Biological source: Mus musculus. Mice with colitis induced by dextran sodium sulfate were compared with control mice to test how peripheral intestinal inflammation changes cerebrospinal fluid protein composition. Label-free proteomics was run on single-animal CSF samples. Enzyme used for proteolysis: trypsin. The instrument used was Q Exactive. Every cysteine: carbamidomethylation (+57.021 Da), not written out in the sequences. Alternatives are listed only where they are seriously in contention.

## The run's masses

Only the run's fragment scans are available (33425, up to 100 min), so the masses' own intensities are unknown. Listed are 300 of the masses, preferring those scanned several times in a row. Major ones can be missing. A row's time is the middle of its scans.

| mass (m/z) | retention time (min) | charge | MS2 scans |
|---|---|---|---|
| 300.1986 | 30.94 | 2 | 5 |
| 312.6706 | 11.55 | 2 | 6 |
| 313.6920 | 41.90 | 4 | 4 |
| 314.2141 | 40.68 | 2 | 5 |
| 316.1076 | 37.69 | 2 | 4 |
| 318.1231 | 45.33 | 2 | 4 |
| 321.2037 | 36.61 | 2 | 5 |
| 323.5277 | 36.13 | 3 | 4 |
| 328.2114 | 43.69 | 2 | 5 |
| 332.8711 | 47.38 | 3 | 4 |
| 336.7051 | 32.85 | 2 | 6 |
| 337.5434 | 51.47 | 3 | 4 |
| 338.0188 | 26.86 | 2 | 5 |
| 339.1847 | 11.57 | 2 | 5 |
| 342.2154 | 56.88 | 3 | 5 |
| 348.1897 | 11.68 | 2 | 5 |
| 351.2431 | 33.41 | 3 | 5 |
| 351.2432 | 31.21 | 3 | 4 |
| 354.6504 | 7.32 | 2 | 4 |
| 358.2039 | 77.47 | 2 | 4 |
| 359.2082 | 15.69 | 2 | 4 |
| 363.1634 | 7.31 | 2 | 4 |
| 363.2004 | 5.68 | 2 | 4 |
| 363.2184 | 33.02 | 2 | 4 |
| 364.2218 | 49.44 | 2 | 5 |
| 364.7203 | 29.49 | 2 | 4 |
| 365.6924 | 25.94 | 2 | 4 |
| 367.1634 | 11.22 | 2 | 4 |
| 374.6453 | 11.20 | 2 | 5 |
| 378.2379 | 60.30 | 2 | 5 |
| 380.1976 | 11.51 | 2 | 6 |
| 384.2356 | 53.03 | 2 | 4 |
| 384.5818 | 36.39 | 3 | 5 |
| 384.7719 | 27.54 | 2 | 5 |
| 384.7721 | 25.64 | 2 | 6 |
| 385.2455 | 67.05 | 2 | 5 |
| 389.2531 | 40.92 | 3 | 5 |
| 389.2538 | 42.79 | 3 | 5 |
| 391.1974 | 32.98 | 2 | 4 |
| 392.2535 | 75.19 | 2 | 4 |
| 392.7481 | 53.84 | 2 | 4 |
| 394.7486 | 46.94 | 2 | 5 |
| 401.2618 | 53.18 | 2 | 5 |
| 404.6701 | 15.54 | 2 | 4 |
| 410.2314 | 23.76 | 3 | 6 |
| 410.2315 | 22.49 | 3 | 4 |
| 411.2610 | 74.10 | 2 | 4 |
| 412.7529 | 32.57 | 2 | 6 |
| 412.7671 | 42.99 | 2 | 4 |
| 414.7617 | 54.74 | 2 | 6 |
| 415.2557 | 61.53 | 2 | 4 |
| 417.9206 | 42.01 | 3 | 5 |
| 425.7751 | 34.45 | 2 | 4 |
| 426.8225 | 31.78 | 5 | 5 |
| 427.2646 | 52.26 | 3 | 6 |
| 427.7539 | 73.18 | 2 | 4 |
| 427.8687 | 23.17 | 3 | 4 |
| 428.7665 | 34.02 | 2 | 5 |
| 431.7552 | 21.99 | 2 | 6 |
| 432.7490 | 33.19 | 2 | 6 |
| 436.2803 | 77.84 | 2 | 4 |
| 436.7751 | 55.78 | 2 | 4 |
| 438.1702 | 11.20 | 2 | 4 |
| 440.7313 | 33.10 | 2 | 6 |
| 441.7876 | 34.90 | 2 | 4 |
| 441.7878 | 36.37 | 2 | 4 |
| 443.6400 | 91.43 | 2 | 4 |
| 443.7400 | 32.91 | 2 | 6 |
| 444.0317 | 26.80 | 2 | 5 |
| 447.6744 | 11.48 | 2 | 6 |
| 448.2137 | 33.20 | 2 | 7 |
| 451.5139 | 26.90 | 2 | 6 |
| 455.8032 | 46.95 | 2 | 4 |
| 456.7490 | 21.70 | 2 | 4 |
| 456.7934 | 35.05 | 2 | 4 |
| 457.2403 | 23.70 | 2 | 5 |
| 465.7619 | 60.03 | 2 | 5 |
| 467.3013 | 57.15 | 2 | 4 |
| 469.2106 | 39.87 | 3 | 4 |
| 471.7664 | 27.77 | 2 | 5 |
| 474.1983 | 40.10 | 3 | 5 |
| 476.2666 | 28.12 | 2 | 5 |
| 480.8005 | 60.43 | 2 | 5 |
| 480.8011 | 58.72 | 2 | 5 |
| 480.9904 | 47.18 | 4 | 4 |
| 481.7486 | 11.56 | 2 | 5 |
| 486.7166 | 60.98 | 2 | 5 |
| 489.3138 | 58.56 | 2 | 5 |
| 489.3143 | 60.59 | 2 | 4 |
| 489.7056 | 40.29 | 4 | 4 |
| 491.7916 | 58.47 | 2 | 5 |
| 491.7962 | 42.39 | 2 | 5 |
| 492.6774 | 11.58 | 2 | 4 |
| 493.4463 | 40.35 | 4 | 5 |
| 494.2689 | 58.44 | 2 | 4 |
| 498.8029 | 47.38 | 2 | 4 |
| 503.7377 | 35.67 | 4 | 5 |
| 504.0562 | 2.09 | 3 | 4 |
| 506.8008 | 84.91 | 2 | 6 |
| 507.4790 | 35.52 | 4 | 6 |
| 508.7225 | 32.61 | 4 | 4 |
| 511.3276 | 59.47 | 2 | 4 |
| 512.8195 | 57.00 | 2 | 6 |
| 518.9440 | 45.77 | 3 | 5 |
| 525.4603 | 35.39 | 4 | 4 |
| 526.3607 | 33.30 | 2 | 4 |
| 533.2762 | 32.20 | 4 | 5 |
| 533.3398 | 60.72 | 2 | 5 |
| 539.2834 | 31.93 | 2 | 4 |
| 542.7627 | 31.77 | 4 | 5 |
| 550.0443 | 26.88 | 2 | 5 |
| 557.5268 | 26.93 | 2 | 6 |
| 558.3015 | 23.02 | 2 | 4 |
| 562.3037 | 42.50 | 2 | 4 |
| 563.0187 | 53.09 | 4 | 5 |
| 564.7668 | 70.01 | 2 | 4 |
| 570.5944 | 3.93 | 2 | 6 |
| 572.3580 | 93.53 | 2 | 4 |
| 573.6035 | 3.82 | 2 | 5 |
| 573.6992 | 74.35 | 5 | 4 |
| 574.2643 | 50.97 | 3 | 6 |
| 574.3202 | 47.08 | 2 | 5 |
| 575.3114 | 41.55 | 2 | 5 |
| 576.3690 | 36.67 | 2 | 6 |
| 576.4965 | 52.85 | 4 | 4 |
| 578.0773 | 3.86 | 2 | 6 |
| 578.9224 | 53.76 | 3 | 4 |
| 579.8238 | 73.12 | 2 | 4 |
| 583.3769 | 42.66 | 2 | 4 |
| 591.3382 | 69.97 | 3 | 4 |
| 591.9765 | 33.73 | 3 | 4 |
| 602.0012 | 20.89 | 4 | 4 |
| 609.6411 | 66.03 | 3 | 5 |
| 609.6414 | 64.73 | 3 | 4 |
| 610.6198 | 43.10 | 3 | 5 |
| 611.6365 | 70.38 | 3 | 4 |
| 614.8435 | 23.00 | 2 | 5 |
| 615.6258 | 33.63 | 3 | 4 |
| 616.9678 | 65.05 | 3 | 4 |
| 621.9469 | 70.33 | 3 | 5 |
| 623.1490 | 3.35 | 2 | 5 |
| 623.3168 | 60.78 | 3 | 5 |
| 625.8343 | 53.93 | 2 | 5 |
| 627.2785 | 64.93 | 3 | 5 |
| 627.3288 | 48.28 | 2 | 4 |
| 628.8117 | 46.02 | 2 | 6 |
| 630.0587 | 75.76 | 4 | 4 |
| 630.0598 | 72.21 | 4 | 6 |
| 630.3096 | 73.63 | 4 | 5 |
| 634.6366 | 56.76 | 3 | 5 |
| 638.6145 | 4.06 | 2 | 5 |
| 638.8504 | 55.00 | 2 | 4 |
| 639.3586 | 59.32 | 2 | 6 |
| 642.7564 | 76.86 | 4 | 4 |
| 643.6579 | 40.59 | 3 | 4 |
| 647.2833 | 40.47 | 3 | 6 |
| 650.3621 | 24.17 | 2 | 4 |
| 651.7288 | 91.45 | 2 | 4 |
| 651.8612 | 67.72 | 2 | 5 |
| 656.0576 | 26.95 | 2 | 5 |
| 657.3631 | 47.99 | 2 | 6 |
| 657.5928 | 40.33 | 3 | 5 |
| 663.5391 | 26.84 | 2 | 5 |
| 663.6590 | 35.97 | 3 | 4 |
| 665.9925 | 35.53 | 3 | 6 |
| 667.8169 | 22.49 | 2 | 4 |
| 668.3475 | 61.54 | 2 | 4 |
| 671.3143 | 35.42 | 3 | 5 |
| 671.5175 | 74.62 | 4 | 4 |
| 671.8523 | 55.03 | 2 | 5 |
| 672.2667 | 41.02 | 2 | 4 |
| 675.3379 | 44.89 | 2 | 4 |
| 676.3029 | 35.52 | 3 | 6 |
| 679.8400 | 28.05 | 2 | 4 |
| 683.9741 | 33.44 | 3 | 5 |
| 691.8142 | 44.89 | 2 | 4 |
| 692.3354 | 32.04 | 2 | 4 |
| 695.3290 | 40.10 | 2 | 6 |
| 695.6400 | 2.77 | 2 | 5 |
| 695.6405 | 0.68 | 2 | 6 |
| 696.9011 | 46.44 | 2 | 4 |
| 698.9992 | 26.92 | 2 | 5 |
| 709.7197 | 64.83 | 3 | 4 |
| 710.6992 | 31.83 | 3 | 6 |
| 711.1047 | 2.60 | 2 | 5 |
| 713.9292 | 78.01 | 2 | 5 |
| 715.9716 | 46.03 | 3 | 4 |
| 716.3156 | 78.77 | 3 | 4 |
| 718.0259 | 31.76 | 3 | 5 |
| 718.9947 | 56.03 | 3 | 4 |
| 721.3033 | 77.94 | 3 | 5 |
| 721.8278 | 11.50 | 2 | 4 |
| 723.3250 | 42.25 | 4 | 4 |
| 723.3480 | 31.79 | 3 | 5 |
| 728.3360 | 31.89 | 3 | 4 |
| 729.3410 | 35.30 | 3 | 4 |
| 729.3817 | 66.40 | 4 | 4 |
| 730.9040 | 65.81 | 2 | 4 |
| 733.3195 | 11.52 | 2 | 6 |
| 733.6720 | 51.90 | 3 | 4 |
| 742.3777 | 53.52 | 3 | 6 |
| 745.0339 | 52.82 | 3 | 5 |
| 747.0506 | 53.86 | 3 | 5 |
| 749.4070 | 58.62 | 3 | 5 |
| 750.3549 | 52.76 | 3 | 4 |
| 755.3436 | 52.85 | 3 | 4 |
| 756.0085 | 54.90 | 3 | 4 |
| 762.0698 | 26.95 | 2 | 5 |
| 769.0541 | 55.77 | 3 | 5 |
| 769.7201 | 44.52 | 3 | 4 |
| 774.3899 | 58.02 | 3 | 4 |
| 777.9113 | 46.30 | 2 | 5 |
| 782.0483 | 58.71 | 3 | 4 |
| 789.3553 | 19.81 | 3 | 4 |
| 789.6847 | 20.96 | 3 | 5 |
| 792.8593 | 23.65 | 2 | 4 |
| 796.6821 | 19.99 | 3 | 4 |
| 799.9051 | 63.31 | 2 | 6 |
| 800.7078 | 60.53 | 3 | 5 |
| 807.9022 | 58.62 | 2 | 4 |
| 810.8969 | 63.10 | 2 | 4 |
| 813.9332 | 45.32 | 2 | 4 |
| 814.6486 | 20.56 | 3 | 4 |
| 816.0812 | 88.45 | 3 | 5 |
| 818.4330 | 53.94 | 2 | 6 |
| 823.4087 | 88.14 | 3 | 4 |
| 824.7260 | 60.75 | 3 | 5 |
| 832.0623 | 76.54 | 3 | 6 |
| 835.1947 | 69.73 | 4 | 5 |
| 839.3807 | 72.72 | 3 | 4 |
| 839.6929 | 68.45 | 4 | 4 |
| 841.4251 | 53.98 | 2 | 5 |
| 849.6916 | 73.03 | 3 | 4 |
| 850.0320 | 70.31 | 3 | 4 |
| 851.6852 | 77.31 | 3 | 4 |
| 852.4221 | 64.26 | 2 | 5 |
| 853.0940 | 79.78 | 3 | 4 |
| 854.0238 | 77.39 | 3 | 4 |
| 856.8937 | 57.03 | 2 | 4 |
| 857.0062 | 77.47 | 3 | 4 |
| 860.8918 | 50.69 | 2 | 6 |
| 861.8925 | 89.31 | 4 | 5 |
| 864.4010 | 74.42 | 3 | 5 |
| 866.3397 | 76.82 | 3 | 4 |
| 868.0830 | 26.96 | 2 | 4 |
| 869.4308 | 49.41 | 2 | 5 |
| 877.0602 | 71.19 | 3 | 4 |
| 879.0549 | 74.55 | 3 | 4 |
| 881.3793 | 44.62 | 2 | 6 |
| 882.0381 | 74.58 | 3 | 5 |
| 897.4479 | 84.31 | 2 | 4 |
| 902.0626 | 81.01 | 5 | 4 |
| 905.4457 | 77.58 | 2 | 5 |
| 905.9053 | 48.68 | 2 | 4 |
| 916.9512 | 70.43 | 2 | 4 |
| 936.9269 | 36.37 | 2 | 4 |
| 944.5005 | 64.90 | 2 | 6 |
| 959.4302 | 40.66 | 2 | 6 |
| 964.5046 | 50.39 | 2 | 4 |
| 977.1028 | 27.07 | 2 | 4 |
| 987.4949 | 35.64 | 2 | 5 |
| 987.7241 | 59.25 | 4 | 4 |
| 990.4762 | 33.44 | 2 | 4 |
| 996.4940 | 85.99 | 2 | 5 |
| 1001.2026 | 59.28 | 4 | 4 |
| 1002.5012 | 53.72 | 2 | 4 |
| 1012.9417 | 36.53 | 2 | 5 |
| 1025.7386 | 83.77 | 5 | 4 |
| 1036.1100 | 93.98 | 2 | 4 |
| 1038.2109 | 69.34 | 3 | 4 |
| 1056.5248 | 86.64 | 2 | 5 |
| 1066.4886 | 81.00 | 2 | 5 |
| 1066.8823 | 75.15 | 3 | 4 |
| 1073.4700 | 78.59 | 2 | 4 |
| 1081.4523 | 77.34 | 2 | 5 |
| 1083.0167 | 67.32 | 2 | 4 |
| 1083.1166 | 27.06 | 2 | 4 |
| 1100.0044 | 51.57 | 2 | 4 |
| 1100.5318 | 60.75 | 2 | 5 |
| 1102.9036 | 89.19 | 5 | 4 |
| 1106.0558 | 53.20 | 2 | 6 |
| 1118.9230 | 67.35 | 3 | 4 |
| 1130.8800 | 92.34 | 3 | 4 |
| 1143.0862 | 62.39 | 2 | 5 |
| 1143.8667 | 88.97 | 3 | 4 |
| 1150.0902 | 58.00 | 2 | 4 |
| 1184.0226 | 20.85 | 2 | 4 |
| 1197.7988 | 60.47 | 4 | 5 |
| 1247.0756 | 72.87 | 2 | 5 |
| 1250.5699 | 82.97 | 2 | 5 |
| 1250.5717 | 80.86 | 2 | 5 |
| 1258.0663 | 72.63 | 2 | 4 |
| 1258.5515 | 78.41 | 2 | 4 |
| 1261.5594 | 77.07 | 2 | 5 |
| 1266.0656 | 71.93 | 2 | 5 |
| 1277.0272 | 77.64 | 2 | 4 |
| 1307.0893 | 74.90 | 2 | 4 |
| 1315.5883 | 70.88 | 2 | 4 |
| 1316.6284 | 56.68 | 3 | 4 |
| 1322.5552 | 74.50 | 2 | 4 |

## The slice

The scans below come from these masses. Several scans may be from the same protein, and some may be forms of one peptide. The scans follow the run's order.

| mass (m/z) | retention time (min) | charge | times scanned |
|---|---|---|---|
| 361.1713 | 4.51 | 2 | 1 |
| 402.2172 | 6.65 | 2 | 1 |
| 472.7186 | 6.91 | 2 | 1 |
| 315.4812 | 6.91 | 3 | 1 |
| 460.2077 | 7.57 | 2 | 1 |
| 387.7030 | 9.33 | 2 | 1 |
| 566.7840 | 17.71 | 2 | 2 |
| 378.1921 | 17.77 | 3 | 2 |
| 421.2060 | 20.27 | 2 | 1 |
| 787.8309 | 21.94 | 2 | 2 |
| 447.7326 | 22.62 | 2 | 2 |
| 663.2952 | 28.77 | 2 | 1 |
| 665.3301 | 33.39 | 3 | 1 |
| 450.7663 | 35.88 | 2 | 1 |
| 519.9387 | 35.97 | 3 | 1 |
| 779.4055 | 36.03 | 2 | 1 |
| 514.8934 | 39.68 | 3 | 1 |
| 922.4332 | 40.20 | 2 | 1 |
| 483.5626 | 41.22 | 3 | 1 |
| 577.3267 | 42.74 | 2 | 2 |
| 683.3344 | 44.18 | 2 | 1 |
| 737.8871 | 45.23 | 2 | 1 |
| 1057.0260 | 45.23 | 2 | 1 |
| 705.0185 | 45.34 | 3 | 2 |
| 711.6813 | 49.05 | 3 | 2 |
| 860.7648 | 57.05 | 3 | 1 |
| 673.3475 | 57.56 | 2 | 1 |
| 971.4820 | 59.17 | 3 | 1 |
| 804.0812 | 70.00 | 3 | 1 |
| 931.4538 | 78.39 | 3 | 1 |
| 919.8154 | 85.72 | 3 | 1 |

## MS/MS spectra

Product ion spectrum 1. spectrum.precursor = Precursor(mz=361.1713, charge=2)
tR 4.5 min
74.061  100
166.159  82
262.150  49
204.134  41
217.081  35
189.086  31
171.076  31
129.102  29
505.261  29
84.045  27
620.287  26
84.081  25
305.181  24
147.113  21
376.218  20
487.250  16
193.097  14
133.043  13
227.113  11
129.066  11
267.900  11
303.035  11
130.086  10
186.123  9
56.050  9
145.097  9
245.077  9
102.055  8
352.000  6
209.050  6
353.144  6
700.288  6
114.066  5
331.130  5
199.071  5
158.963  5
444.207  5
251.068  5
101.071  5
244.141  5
Peak assignments: 147.113 -> y1, 204.134 -> y2, 305.181 -> y3, 376.218 -> y4, 505.261 -> y5, 620.287 -> y6, 217.081 -> b2, 129.102 -> y1-H2O, 130.086 -> y1-NH3, 186.123 -> y2-H2O, 487.250 -> y5-H2O, 199.071 -> b2-H2O, 74.061 -> a1, 189.086 -> a2, 245.077 -> DE internal, 84.045 -> imm(E-H2O), 84.081 -> imm(K-NH3), 102.055 -> imm(E)
Likeliest peptide: TDEATGK
Reliability: confident, 99%

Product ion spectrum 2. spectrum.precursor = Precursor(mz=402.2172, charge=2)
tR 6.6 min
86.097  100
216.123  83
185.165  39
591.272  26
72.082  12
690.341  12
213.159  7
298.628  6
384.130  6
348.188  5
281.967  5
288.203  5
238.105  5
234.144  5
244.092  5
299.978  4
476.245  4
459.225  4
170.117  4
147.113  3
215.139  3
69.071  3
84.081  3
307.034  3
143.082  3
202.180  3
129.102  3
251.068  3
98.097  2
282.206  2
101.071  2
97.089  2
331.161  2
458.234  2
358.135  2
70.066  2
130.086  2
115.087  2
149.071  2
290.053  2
Peak assignments: 147.113 -> y1, 234.144 -> y2, 348.188 -> y3, 476.245 -> y4, 591.272 -> y5, 690.341 -> y6, 213.159 -> b2, 129.102 -> y1-H2O, 130.086 -> y1-NH3, 331.161 -> y3-NH3, 458.234 -> y4-H2O, 185.165 -> a2, 244.092 -> DQ internal, 358.135 -> DQN internal, 72.082 -> imm(V), 84.081 -> imm(K-NH3), 86.097 -> imm(L/I), 101.071 -> imm(Q)
Likeliest peptide: IVDQNSK
Reliability: confident, 99%

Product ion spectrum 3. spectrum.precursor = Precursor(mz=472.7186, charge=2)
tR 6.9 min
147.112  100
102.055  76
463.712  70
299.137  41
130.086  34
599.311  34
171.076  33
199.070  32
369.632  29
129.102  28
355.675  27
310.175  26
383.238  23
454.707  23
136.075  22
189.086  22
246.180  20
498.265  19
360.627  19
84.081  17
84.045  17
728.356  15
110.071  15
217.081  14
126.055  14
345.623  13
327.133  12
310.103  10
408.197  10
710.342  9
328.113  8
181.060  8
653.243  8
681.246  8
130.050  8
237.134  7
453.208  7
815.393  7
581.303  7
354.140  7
Peak assignments: 147.112 -> y1, 246.180 -> y2, 383.238 -> y3, 498.265 -> y4, 599.311 -> y5, 728.356 -> y6, 815.393 -> y7, 408.197 -> y7 2+, 217.081 -> b2, 129.102 -> y1-H2O, 130.086 -> y1-NH3, 581.303 -> y5-H2O, 710.342 -> y6-H2O, 355.675 -> y6-H2O 2+, 199.070 -> b2-H2O, 328.113 -> b3-H2O, 681.246 -> b6-H2O, 102.055 -> a1, 189.086 -> a2, 463.712 -> parent-H2O 2+, 237.134 -> HV internal, 354.140 -> TDH internal, 453.208 -> TDHV internal, 84.045 -> imm(E-H2O), 84.081 -> imm(K-NH3), 110.071 -> imm(H)
Likeliest peptide: ESETDHVK
Reliability: confident, 99%

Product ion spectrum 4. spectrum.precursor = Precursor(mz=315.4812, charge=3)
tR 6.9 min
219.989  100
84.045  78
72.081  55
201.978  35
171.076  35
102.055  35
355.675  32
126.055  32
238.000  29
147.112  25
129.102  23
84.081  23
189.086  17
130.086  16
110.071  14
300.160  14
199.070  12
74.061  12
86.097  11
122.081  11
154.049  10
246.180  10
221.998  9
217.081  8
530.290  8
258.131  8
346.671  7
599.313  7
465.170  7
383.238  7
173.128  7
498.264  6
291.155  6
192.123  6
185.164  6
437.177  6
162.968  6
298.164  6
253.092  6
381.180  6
The same neutral mass as scan 3, at another charge and at about the same time. Shared peaks include scan 3's b2, y1, y2, y3, y4 and y5.
Peak assignments: 147.112 -> y1, 74.061 -> y1 2+, 246.180 -> y2, 383.238 -> y3, 192.123 -> y3 2+, 498.264 -> y4, 599.313 -> y5, 300.160 -> y5 2+, 217.081 -> b2, 129.102 -> y1-H2O, 130.086 -> y1-NH3, 291.155 -> y5-H2O 2+, 355.675 -> y6-H2O 2+, 199.070 -> b2-H2O, 102.055 -> a1, 189.086 -> a2, 72.081 -> imm(V), 84.045 -> imm(E-H2O), 84.081 -> imm(K-NH3), 110.071 -> imm(H)
Likeliest peptide: ESETDHVK
Reliability: confident, 99%

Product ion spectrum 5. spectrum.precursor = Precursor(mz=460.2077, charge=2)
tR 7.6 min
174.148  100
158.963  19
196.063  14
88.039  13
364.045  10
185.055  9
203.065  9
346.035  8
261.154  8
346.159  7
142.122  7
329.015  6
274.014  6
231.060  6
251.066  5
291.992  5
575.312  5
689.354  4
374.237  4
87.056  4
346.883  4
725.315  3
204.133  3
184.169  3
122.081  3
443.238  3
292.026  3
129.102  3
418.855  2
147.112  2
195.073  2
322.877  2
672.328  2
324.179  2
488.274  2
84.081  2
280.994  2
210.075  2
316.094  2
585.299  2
Peak assignments: 147.112 -> y1, 204.133 -> y2, 261.154 -> y3, 374.237 -> y4, 575.312 -> y6, 689.354 -> y7, 231.060 -> b2, 129.102 -> y1-H2O, 672.328 -> y7-NH3, 88.039 -> a1, 203.065 -> a2, 84.081 -> imm(K-NH3), 87.056 -> imm(N)
Likeliest peptide: DDNSNLGGK
Reliability: confident, 99%

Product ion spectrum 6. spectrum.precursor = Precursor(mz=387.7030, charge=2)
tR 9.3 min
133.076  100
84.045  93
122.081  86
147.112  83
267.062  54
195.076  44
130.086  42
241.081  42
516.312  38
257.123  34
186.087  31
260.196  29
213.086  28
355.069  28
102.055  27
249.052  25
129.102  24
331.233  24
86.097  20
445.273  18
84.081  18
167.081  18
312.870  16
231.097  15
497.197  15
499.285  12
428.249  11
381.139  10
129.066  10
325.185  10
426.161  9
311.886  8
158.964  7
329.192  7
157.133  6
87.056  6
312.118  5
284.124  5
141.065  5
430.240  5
Peak assignments: 147.112 -> y1, 260.196 -> y2, 331.233 -> y3, 445.273 -> y4, 516.312 -> y5, 129.102 -> y1-H2O, 130.086 -> y1-NH3, 428.249 -> y4-NH3, 499.285 -> y5-NH3, 241.081 -> b2-H2O, 312.118 -> b3-H2O, 426.161 -> b4-H2O, 497.197 -> b5-H2O, 102.055 -> a1, 231.097 -> a2, 257.123 -> ANA internal, 84.045 -> imm(E-H2O), 84.081 -> imm(K-NH3), 86.097 -> imm(L/I), 87.056 -> imm(N)
Likeliest peptide: EEANAIK
Reliability: confident, 99%

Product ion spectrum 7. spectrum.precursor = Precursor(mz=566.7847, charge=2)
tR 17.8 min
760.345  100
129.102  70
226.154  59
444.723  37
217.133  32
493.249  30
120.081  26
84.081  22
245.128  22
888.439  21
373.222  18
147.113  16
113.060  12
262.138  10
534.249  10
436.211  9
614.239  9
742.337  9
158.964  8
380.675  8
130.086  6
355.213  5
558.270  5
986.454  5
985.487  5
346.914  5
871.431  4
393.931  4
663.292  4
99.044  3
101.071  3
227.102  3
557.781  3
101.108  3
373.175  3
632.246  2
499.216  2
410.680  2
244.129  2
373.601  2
Peak assignments: 147.113 -> y1, 262.138 -> y2, 534.249 -> y5, 663.292 -> y6, 760.345 -> y7, 380.675 -> y7 2+, 888.439 -> y8, 444.723 -> y8 2+, 985.487 -> y9, 493.249 -> y9 2+, 245.128 -> b2, 373.222 -> b3, 871.431 -> b8, 986.454 -> b9, 129.102 -> y1-H2O, 130.086 -> y1-NH3, 244.129 -> y2-H2O, 742.337 -> y7-H2O, 355.213 -> b3-H2O, 217.133 -> a2, 557.781 -> parent-H2O 2+, 558.270 -> parent-NH3 2+, 226.154 -> PK internal, 227.102 -> PE internal, 499.216 -> PEGSQ internal, 614.239 -> PEGSQD internal, 84.081 -> imm(K-NH3), 101.071 -> imm(Q), 101.108 -> imm(K), 120.081 -> imm(F)
Likeliest peptide: FPKPEGSQDK
Reliability: confident, 99%

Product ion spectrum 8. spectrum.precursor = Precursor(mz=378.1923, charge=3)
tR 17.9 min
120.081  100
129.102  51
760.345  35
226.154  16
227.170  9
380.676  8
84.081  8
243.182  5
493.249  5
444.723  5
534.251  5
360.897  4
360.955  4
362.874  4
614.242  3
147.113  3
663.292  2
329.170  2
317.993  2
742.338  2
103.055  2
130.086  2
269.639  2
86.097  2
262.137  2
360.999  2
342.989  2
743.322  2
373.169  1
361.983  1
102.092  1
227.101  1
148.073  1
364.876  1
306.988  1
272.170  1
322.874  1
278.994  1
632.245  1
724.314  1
The same neutral mass as scan 7, in a different charge state and at about the same time. Shared peaks include that scan's y1, y2, y5, y6, y7, y7 2+, y8 2+ and y9 2+.
Peak assignments: 147.113 -> y1, 262.137 -> y2, 534.251 -> y5, 663.292 -> y6, 760.345 -> y7, 380.676 -> y7 2+, 444.723 -> y8 2+, 493.249 -> y9 2+, 329.170 -> y9 3+, 129.102 -> y1-H2O, 130.086 -> y1-NH3, 373.169 -> y3-NH3, 742.338 -> y7-H2O, 743.322 -> y7-NH3, 226.154 -> PK internal, 227.101 -> PE internal, 614.242 -> PEGSQD internal, 84.081 -> imm(K-NH3), 120.081 -> imm(F)
Likeliest peptide: FPKPEGSQDK
Reliability: confident, 99%

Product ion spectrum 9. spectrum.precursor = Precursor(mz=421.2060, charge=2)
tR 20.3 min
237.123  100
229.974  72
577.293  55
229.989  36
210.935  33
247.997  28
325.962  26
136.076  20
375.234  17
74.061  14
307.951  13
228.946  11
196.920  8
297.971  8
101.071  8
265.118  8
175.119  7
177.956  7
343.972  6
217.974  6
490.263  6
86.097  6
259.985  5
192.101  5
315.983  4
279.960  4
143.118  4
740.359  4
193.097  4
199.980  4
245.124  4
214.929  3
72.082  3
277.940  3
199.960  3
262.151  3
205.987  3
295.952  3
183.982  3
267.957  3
Peak assignments: 175.119 -> y1, 262.151 -> y2, 375.234 -> y3, 490.263 -> y4, 577.293 -> y5, 740.359 -> y6, 265.118 -> b2, 245.124 -> y2-NH3, 74.061 -> a1, 237.123 -> a2, 86.097 -> imm(L/I), 136.076 -> imm(Y)
Likeliest peptide: TYSDLSR
Reliability: confident, 99%

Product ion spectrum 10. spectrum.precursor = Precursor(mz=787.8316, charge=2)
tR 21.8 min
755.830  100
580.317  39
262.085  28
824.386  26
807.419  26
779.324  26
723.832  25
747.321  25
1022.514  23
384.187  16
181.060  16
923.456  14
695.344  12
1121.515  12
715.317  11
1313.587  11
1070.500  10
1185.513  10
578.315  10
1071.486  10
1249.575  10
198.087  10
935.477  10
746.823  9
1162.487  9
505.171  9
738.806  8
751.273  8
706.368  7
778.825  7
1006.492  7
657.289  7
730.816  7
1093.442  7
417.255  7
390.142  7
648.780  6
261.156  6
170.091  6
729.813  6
Peak assignments: 261.156 -> y2, 417.255 -> y3, 580.317 -> y4, 695.344 -> y5, 824.386 -> y6, 923.456 -> y7, 1070.500 -> y8, 1185.513 -> y9, 1313.587 -> y10, 657.289 -> y10 2+, 730.816 -> y11 2+, 262.085 -> b2, 390.142 -> b3, 505.171 -> b4, 751.273 -> b6, 1006.492 -> y8-CH4SO, 1121.515 -> y9-CH4SO, 1249.575 -> y10-CH4SO, 648.780 -> y10-NH3 2+, 198.087 -> b2-CH4SO, 755.830 -> parent-CH4SO 2+, 778.825 -> parent-H2O 2+, 779.324 -> parent-NH3 2+
Likeliest peptide: NM[Oxidation]QDM[Oxidation]VEDYRNK
Reliability: confident, 99%

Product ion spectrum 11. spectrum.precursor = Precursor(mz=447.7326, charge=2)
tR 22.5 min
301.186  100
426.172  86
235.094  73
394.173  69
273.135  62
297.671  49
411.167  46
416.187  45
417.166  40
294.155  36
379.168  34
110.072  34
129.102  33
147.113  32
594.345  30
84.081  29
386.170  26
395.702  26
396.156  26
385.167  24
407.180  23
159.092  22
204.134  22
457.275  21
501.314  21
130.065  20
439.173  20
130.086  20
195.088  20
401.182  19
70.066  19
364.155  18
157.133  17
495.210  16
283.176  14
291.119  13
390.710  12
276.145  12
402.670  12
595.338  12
Peak assignments: 147.113 -> y1, 204.134 -> y2, 301.186 -> y3, 457.275 -> y5, 297.671 -> y6 2+, 390.710 -> y7 2+, 495.210 -> b4, 129.102 -> y1-H2O, 130.086 -> y1-NH3, 283.176 -> y3-H2O, 273.135 -> a2, 294.155 -> HGV internal, 70.066 -> imm(P), 84.081 -> imm(K-NH3), 110.072 -> imm(H), 159.092 -> imm(W)
Likeliest peptide: NWHGVPGK
Reliability: confident, 99%

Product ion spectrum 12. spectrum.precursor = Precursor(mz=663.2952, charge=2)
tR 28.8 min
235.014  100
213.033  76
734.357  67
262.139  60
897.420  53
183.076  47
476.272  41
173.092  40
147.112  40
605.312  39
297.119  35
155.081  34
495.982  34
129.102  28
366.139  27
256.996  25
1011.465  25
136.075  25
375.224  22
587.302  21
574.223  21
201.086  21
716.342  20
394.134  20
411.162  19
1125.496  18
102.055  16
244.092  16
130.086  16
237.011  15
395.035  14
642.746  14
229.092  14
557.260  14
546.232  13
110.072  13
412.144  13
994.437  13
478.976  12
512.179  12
Peak assignments: 147.112 -> y1, 262.139 -> y2, 375.224 -> y3, 476.272 -> y4, 605.312 -> y5, 734.357 -> y6, 897.420 -> y7, 1011.465 -> y8, 1125.496 -> y9, 201.086 -> b2, 129.102 -> y1-H2O, 130.086 -> y1-NH3, 587.302 -> y5-H2O, 716.342 -> y6-H2O, 994.437 -> y8-NH3, 183.076 -> b2-H2O, 297.119 -> b3-H2O, 411.162 -> b4-H2O, 412.144 -> b4-NH3, 574.223 -> b5-H2O, 102.055 -> a1, 173.092 -> a2, 229.092 -> NN internal, 136.075 -> imm(Y)
Likeliest peptide: EANNYEETLDK
Reliability: confident, 99%

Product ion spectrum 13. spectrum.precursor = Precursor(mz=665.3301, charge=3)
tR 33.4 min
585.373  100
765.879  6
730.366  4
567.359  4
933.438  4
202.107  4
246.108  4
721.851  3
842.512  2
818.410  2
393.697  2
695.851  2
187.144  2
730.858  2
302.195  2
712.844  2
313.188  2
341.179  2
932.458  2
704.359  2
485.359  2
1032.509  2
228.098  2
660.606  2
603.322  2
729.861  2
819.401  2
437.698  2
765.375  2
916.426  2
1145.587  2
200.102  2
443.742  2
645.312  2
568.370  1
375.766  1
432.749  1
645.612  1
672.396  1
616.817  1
Peak assignments: no ion series assigned
Likeliest peptide: unassigned

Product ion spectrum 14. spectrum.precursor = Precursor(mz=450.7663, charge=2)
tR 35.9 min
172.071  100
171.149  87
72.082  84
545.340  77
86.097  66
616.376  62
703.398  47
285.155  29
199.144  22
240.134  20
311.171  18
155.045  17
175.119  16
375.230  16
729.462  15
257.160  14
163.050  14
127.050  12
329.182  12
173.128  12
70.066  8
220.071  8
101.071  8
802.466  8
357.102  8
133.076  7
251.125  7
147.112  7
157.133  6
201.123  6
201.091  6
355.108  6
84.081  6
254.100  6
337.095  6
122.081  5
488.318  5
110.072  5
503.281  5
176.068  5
Peak assignments: 175.119 -> y1, 375.230 -> y3, 488.318 -> y4, 545.340 -> y5, 616.376 -> y6, 729.462 -> y7, 172.071 -> b2, 285.155 -> b3, 155.045 -> b2-NH3, 257.160 -> a3, 173.128 -> TV-CO internal, 201.123 -> TV internal, 72.082 -> imm(V), 86.097 -> imm(L/I)
Likeliest peptide: GNLAGLTVR
Reliability: confident, 99%

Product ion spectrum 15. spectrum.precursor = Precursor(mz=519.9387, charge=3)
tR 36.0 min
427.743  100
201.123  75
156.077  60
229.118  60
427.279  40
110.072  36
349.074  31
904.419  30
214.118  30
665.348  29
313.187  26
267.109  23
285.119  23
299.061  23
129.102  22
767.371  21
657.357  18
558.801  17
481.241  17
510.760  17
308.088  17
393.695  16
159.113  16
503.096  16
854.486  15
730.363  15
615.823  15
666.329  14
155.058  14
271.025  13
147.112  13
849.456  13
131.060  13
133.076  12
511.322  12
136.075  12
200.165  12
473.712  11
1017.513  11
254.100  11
Peak assignments: 156.077 -> y1, 285.119 -> y2, 481.241 -> y4, 666.329 -> y6, 767.371 -> y7, 904.419 -> y8, 1017.513 -> y9, 558.801 -> y10 2+, 615.823 -> y11 2+, 665.348 -> y12 2+, 229.118 -> b2, 267.109 -> y2-H2O, 201.123 -> a2, 214.118 -> VN internal, 313.187 -> VNV internal, 110.072 -> imm(H)
Likeliest peptide: VEVNVIHTANPVEH
Reliability: confident, 99%

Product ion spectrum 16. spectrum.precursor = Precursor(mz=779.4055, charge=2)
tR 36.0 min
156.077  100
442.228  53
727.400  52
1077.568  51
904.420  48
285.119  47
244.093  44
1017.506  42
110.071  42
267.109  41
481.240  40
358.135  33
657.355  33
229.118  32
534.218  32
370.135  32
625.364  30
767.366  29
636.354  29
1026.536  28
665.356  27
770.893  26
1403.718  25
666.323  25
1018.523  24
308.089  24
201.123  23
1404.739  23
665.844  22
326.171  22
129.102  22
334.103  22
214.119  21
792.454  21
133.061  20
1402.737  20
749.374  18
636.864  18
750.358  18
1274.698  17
The same neutral mass as scan 15, at another charge and at about the same time. Shared peaks include scan 15's y1, y2, y4, y6, y7, y8, y9 and y12 2+.
Peak assignments: 156.077 -> y1, 285.119 -> y2, 481.240 -> y4, 666.323 -> y6, 767.366 -> y7, 904.420 -> y8, 1017.506 -> y9, 665.356 -> y12 2+, 229.118 -> b2, 442.228 -> b4, 1077.568 -> b10, 1402.737 -> b13, 267.109 -> y2-H2O, 201.123 -> a2, 770.893 -> parent-NH3 2+, 214.119 -> VN internal, 326.171 -> PVE internal, 110.071 -> imm(H)
Likeliest peptide: VEVNVIHTANPVEH
Reliability: confident, 99%

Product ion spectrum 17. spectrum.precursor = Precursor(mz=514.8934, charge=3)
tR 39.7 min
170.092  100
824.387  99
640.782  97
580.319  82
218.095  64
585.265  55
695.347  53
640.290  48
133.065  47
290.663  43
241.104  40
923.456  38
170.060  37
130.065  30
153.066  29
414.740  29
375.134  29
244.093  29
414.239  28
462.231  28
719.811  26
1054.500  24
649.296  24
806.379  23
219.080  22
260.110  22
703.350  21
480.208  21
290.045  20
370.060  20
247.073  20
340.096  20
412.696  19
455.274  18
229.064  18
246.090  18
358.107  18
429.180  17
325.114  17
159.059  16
Relative to scan 10, the neutral mass is about 31.99 Da lighter. The peaks in common include scan 10's y4, y5, y6 and y7.
Peak assignments: 580.319 -> y4, 290.663 -> y4 2+, 695.347 -> y5, 824.387 -> y6, 412.696 -> y6 2+, 923.456 -> y7, 462.231 -> y7 2+, 1054.500 -> y8, 585.265 -> y9 2+, 649.296 -> y10 2+, 246.090 -> b2, 806.379 -> y6-H2O, 640.290 -> y10-H2O 2+, 640.782 -> y10-NH3 2+, 229.064 -> b2-NH3, 218.095 -> a2, 219.080 -> DM-CO internal, 244.093 -> QD internal, 247.073 -> DM internal, 375.134 -> MQD internal
Likeliest peptide: NMQDMVEDYRNK
Reliability: confident, 99%

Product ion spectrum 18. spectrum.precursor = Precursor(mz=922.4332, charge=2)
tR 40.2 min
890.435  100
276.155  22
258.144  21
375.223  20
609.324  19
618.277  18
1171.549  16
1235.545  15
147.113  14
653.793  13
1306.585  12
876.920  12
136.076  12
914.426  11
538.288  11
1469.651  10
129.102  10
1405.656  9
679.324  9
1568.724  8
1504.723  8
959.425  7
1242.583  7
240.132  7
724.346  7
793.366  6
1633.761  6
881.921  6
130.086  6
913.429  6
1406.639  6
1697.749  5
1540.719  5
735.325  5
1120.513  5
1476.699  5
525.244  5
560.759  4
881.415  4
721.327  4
Peak assignments: 147.113 -> y1, 276.155 -> y2, 375.223 -> y3, 538.288 -> y4, 609.324 -> y5, 724.346 -> y6, 1540.719 -> y13, 679.324 -> b5, 793.366 -> b6, 525.244 -> b8 2+, 1120.513 -> b9, 560.759 -> b9 2+, 1235.545 -> b10, 618.277 -> b10 2+, 1306.585 -> b11, 653.793 -> b11 2+, 1469.651 -> b12, 735.325 -> b12 2+, 1568.724 -> b13, 1697.749 -> b14, 129.102 -> y1-H2O, 130.086 -> y1-NH3, 258.144 -> y2-H2O, 1171.549 -> b10-CH4SO, 1242.583 -> b11-CH4SO, 1405.656 -> b12-CH4SO, 1504.723 -> b13-CH4SO, 1633.761 -> b14-CH4SO, 890.435 -> parent-CH4SO 2+, 913.429 -> parent-H2O 2+, 136.076 -> imm(Y)
Likeliest peptide: M[Oxidation]RDFINQQADAYVEK
Reliability: confident, 99%

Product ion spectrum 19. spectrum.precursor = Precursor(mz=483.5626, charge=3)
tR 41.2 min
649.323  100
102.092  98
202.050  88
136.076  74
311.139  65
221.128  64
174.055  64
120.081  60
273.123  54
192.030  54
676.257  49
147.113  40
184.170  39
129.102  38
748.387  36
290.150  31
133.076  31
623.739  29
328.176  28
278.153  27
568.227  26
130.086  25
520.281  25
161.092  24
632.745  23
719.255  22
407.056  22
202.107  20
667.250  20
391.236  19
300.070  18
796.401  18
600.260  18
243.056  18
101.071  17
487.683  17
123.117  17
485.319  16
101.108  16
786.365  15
Peak assignments: no ion series assigned
Likeliest peptide: no peptide assigned

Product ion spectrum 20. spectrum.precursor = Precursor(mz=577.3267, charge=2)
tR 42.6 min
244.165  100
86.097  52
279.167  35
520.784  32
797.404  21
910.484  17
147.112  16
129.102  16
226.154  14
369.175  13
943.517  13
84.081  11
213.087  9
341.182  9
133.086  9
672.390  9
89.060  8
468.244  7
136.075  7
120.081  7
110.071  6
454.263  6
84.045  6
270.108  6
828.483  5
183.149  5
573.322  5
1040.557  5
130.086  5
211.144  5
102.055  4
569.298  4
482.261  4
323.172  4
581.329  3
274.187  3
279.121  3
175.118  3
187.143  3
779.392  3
Peak assignments: 147.112 -> y1, 244.165 -> y2, 573.322 -> y5, 672.390 -> y6, 828.483 -> y8, 943.517 -> y9, 1040.557 -> y10, 520.784 -> y10 2+, 211.144 -> b2, 482.261 -> b5, 581.329 -> b6, 910.484 -> b9, 129.102 -> y1-H2O, 130.086 -> y1-NH3, 226.154 -> y2-H2O, 341.182 -> y3-H2O, 454.263 -> y4-H2O, 183.149 -> a2, 213.087 -> PD internal, 270.108 -> PDG internal, 369.175 -> PDGV internal, 468.244 -> PDGVV internal, 84.081 -> imm(K-NH3), 86.097 -> imm(L/I)
Likeliest peptide: IPDGVVTLDPK
Reliability: confident, 99%

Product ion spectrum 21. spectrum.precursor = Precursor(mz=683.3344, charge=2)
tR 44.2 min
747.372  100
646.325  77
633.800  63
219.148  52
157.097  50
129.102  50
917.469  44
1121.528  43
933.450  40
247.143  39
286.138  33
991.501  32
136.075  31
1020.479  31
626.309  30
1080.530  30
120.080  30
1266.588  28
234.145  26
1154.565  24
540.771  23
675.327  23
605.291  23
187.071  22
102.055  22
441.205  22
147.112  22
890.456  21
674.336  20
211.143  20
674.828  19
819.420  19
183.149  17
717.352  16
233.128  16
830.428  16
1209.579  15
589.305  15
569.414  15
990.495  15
Peak assignments: no ion series assigned
Likeliest peptide: unknown

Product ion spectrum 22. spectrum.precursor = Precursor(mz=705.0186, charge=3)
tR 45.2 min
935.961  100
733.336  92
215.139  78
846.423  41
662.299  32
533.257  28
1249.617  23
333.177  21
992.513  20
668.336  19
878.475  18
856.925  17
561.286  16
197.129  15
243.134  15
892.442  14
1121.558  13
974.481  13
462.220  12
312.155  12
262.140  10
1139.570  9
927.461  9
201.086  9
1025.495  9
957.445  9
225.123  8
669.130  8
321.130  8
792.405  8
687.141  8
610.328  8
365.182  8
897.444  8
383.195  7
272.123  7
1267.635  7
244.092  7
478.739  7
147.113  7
Peak assignments: 147.113 -> y1, 262.140 -> y2, 333.177 -> y3, 462.220 -> y4, 533.257 -> y5, 662.299 -> y6, 733.336 -> y7, 846.423 -> y8, 974.481 -> y9, 792.405 -> y14 2+, 856.925 -> y15 2+, 892.442 -> y16 2+, 935.961 -> y17 2+, 992.513 -> y18 2+, 243.134 -> b2, 1139.570 -> b10, 1267.635 -> b11, 957.445 -> y9-NH3, 478.739 -> y9-H2O 2+, 225.123 -> b2-H2O, 312.155 -> b3-H2O, 383.195 -> b4-H2O, 668.336 -> b6-H2O, 878.475 -> b8-H2O, 1121.558 -> b10-H2O, 561.286 -> b10-H2O 2+, 1249.617 -> b11-H2O, 215.139 -> a2, 201.086 -> AE internal, 244.092 -> NE internal, 272.123 -> AEA internal
Likeliest peptide: ELSAERPLNEQIAEAEADK
Reliability: confident, 99%

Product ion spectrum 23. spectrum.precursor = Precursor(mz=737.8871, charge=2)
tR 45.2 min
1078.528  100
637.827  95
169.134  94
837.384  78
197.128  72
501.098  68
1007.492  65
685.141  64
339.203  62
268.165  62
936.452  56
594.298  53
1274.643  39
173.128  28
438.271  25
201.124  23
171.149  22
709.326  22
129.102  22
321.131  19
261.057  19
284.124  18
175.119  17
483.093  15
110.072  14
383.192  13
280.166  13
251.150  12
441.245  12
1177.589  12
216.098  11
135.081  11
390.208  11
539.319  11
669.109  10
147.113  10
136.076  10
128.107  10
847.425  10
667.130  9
Peak assignments: 175.119 -> y1, 390.208 -> y3, 594.298 -> y5, 709.326 -> y6, 837.384 -> y7, 936.452 -> y8, 1007.492 -> y9, 1078.528 -> y10, 1177.589 -> y11, 1274.643 -> y12, 637.827 -> y12 2+, 201.124 -> b2, 539.319 -> b6, 280.166 -> b3-H2O, 173.128 -> a2, 169.134 -> PV-CO internal, 197.128 -> PV internal, 216.098 -> TN internal, 268.165 -> PVA internal, 339.203 -> PVAA internal, 438.271 -> PVAAV internal
Likeliest peptide: VTPVAAVQDGFTNR
Reliability: confident, 99%

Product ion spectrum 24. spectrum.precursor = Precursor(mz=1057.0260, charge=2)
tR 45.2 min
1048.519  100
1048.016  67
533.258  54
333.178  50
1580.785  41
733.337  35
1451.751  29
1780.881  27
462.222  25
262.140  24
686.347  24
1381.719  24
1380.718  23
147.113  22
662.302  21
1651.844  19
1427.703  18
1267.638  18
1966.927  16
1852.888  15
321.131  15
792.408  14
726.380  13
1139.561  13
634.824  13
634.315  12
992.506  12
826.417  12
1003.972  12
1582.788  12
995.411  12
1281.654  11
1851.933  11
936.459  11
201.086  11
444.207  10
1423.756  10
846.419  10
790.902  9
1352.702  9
The same neutral mass as scan 22, in a different charge state and at about the same time. Shared peaks include scan 22's y3, y4, y5, y6, y7, y8, y14 2+ and y18 2+.
Peak assignments: 147.113 -> y1, 262.140 -> y2, 333.178 -> y3, 462.222 -> y4, 533.258 -> y5, 662.302 -> y6, 733.337 -> y7, 846.419 -> y8, 1427.703 -> y13, 792.408 -> y14 2+, 992.506 -> y18 2+, 686.347 -> b6, 1139.561 -> b10, 1267.638 -> b11, 634.315 -> b11 2+, 1380.718 -> b12, 1451.751 -> b13, 726.380 -> b13 2+, 1580.785 -> b14, 790.902 -> b14 2+, 1651.844 -> b15, 826.417 -> b15 2+, 1780.881 -> b16, 1851.933 -> b17, 1966.927 -> b18, 444.207 -> y4-H2O, 1852.888 -> y17-H2O, 1423.756 -> a13, 1048.016 -> parent-H2O 2+, 1048.519 -> parent-NH3 2+, 201.086 -> AE internal, 1381.719 -> b12 isotope
Likeliest peptide: ELSAERPLNEQIAEAEADK
Reliability: confident, 99%

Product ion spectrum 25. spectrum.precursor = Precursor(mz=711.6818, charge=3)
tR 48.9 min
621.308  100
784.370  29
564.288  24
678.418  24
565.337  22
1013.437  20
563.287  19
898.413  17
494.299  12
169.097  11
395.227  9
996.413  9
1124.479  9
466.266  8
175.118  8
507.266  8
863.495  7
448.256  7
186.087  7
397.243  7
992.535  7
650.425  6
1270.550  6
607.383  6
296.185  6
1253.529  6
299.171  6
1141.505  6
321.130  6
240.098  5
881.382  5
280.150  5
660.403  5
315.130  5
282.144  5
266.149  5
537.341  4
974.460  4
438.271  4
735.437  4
Peak assignments: 175.118 -> y1, 507.266 -> y4, 564.288 -> y5, 621.308 -> y6, 784.370 -> y7, 898.413 -> y8, 1013.437 -> y9, 1141.505 -> y10, 1270.550 -> y11, 169.097 -> b2, 266.149 -> b3, 466.266 -> b5, 565.337 -> b6, 678.418 -> b7, 735.437 -> b8, 863.495 -> b9, 992.535 -> b10, 881.382 -> y8-NH3, 996.413 -> y9-NH3, 1124.479 -> y10-NH3, 1253.529 -> y11-NH3, 974.460 -> y18-NH3 2+, 448.256 -> b5-H2O, 660.403 -> b7-H2O, 438.271 -> a5, 537.341 -> a6, 650.425 -> a7, 186.087 -> GQ internal, 282.144 -> PPS internal, 299.171 -> LGQ internal, 315.130 -> GQE internal, 395.227 -> PPSI internal, 397.243 -> PSIV internal, 494.299 -> PPSIV internal, 607.383 -> PPSIVL internal
Likeliest peptide: APPSIVLGQEQDNYGGGFQR
Reliability: confident, 99%

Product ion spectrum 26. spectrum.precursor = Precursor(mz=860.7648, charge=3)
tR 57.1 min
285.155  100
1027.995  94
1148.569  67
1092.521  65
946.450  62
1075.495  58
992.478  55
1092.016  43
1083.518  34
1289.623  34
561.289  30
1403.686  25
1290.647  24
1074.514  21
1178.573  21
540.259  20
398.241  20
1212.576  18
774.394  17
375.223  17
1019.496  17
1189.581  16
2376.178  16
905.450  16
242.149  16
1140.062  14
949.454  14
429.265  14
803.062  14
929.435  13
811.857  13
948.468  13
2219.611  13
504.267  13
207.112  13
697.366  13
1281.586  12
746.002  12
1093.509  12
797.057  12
Peak assignments: no ion series assigned
Likeliest peptide: no peptide assigned

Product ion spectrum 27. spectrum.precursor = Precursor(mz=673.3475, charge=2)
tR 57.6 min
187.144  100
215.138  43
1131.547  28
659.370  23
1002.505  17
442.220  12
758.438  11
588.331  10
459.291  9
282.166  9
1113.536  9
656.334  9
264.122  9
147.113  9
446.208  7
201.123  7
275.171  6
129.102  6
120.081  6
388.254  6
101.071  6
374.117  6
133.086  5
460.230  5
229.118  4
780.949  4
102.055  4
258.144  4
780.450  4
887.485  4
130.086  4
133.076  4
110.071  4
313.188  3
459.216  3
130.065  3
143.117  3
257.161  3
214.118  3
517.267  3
Peak assignments: 147.113 -> y1, 275.171 -> y2, 388.254 -> y3, 459.291 -> y4, 588.331 -> y5, 659.370 -> y6, 758.438 -> y7, 887.485 -> y8, 1002.505 -> y9, 1131.547 -> y10, 215.138 -> b2, 129.102 -> y1-H2O, 130.086 -> y1-NH3, 257.161 -> y2-H2O, 258.144 -> y2-NH3, 1113.536 -> y10-H2O, 187.144 -> a2, 201.123 -> EV-CO internal, 229.118 -> EV internal, 313.188 -> ALQ internal, 374.117 -> EDE internal, 101.071 -> imm(Q), 102.055 -> imm(E)
Likeliest peptide: TLEDEVAEALQK
Reliability: confident, 99%

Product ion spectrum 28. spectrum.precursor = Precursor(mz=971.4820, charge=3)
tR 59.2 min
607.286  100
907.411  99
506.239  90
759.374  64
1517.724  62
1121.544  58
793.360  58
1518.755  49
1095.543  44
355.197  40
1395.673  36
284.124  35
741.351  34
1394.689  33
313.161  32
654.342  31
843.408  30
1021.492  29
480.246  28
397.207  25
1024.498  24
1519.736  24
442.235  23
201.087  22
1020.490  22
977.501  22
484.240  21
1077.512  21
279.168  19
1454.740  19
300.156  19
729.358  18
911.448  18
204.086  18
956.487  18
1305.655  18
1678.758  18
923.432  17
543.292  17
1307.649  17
Peak assignments: 506.239 -> y4, 607.286 -> y5, 793.360 -> y6, 907.411 -> y7, 1020.490 -> y8, 1121.544 -> y9, 1517.724 -> y13, 759.374 -> y13 2+, 201.087 -> b2, 300.156 -> b3, 397.207 -> b4, 484.240 -> b5, 654.342 -> b7, 1394.689 -> b17, 543.292 -> y5-CH4SO, 956.487 -> y8-CH4SO, 843.408 -> y16-NH3 2+, 1305.655 -> b16-H2O, 284.124 -> PGE internal, 355.197 -> AVPS internal, 1021.492 -> y8 isotope
Likeliest peptide: EAVPSVAPSGLSGGGGAPGELTINWTPM[Oxidation]SR selected as M+1
Reliability: fairly confident, 90%

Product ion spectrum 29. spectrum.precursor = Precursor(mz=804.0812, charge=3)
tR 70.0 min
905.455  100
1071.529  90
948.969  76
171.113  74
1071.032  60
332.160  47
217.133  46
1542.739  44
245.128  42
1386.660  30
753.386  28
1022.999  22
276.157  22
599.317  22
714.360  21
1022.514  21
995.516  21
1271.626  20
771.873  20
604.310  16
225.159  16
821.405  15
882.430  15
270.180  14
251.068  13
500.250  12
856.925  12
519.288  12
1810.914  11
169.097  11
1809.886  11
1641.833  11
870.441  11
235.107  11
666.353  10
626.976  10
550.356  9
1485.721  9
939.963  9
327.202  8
Peak assignments: 519.288 -> y4, 666.353 -> y5, 753.386 -> y6, 882.430 -> y7, 995.516 -> y8, 1271.626 -> y10, 1386.660 -> y11, 1485.721 -> y12, 1542.739 -> y13, 771.873 -> y13 2+, 821.405 -> y14 2+, 856.925 -> y15 2+, 1809.886 -> y16, 905.455 -> y16 2+, 948.969 -> y17 2+, 1022.514 -> y18 2+, 1071.032 -> y19 2+, 714.360 -> y19 3+, 171.113 -> b2, 270.180 -> b3, 939.963 -> y17-H2O 2+, 169.097 -> PA internal, 217.133 -> PF-CO internal, 235.107 -> FS internal, 245.128 -> PF internal, 327.202 -> AVGV internal, 332.160 -> PFS internal, 500.250 -> PFSPA internal, 599.317 -> PFSPAV internal, 1071.529 -> y19 2+ isotope
Likeliest peptide: VAVPFSPAVGVDFELESFSERK
Reliability: confident, 99%

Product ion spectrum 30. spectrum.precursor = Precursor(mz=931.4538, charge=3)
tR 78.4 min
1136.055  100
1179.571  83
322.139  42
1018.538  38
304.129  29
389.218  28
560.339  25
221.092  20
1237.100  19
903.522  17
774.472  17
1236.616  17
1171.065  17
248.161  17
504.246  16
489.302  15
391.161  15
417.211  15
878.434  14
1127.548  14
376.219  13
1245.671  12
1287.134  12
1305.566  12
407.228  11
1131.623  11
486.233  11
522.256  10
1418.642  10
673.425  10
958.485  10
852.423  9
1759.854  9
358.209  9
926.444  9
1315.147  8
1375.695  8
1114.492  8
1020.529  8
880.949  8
Peak assignments: no ion series assigned
Likeliest peptide: unassigned

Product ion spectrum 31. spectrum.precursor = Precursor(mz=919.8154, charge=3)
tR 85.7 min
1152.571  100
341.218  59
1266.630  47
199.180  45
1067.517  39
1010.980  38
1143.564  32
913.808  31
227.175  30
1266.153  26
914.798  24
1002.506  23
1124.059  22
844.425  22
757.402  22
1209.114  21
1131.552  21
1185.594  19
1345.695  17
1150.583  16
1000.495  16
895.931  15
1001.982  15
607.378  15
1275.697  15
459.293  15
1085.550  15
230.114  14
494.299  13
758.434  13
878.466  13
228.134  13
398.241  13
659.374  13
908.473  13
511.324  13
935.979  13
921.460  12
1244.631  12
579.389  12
Compared with scan 27, this peptide measures about 1411.74 Da heavier. The peaks in common include that scan's y4, y6, y7, y9 and y10.
Peak assignments: 459.293 -> y4, 659.374 -> y6, 758.434 -> y7, 1002.506 -> y9, 1131.552 -> y10, 1244.631 -> y11, 1345.695 -> y12, 1010.980 -> y18 2+, 1067.517 -> y19 2+, 1124.059 -> y20 2+, 1152.571 -> y21 2+, 1209.114 -> y22 2+, 844.425 -> y23 3+, 227.175 -> b2, 341.218 -> b3, 511.324 -> b5, 1275.697 -> b12, 757.402 -> b14 2+, 878.466 -> b16 2+, 935.979 -> b17 2+, 1000.495 -> b18 2+, 1085.550 -> b20 2+, 1185.594 -> b22 2+, 1143.564 -> y21-H2O 2+, 494.299 -> b5-NH3, 607.378 -> b6-NH3, 199.180 -> a2, 913.808 -> parent-H2O 3+, 228.134 -> LN internal, 398.241 -> LNLG internal
Likeliest peptide: LLNLGLITESQAHTLEDEVAEALQK + a sodium ion in place of a proton (+21.982 Da) (site open)
Reliability: fairly confident, 90%

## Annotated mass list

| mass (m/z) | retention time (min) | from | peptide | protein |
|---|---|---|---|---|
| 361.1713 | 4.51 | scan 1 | TDEATGK | Scg3 |
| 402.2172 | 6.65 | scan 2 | IVDQNSK | Cpe |
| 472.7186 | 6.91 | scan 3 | ESETDHVK | Apcs |
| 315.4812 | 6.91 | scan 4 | ESETDHVK | Apcs |
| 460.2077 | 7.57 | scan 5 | DDNSNLGGK | Scg3 |
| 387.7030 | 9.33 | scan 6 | EEANAIK | Scg3 |
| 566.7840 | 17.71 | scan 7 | FPKPEGSQDK | Scg3 |
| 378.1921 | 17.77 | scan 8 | FPKPEGSQDK | Scg3 |
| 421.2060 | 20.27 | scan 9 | TYSDLSR | Apcs |
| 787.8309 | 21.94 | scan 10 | NM[Oxidation]QDM[Oxidation]VEDYRNK | KRT1 of Homo sapiens (or a close relative), a contaminant |
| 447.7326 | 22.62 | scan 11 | NWHGVPGK | Vtn (or a close relative) |
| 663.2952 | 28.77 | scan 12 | EANNYEETLDK | Scg3 |
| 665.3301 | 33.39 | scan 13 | unlabelled | - |
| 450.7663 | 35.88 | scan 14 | GNLAGLTVR | Clstn1 |
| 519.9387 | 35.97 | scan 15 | VEVNVIHTANPVEH | Clstn1 |
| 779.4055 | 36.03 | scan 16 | VEVNVIHTANPVEH | Clstn1 |
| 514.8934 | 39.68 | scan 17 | NMQDMVEDYRNK | KRT1 of Homo sapiens (or a close relative), a contaminant |
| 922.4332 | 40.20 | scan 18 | M[Oxidation]RDFINQQADAYVEK | Scg3 |
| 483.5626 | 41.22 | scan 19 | unlabelled | - |
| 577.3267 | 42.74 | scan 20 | IPDGVVTLDPK | Clstn1 |
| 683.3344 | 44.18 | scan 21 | unlabelled | - |
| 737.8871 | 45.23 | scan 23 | VTPVAAVQDGFTNR | Scg3 |
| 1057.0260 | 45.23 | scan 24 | ELSAERPLNEQIAEAEADK | Scg3 |
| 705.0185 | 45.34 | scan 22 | ELSAERPLNEQIAEAEADK | Scg3 |
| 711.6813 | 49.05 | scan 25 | APPSIVLGQEQDNYGGGFQR | Apcs |
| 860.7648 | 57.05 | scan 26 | unlabelled | - |
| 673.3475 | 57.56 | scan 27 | TLEDEVAEALQK | Scg3 |
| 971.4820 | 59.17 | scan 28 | EAVPSVAPSGLSGGGGAPGELTINWTPM[Oxidation]SR selected as M+1 | Cntn2 |
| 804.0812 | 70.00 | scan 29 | VAVPFSPAVGVDFELESFSERK | Cpe |
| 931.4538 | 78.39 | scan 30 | unlabelled | - |
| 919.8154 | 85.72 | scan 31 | LLNLGLITESQAHTLEDEVAEALQK with a sodium ion in place of a proton (+21.982 Da) (unlocalised) | Scg3 |

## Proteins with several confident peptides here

- Scans 1, 5, 6, 7, 8, 12, 18, 22, 23, 24, 27 and 31: 10 peptides of Secretogranin-3 (Scg3, P47867). These scans cover residues 23-32, 38-56, 178-202, 207-217, 233-246, 392-407, 439-453 and 459-465 of its 471 residues.
- Scans 2 and 29: 2 peptides of Carboxypeptidase E (Cpe, Q00493). These scans cover residues 218-224 and 435-456 of its 476 residues.
- Scans 3, 4, 9 and 25: 3 peptides of Serum amyloid P-component (Apcs, P12246). These scans cover residues 34-41, 59-65 and 147-166 of its 224 residues.
- Scans 14, 15, 16 and 20: 3 peptides of Calsyntenin-1 (Clstn1, Q9EPL2). These scans cover residues 373-383, 537-545 and 808-821 of its 979 residues.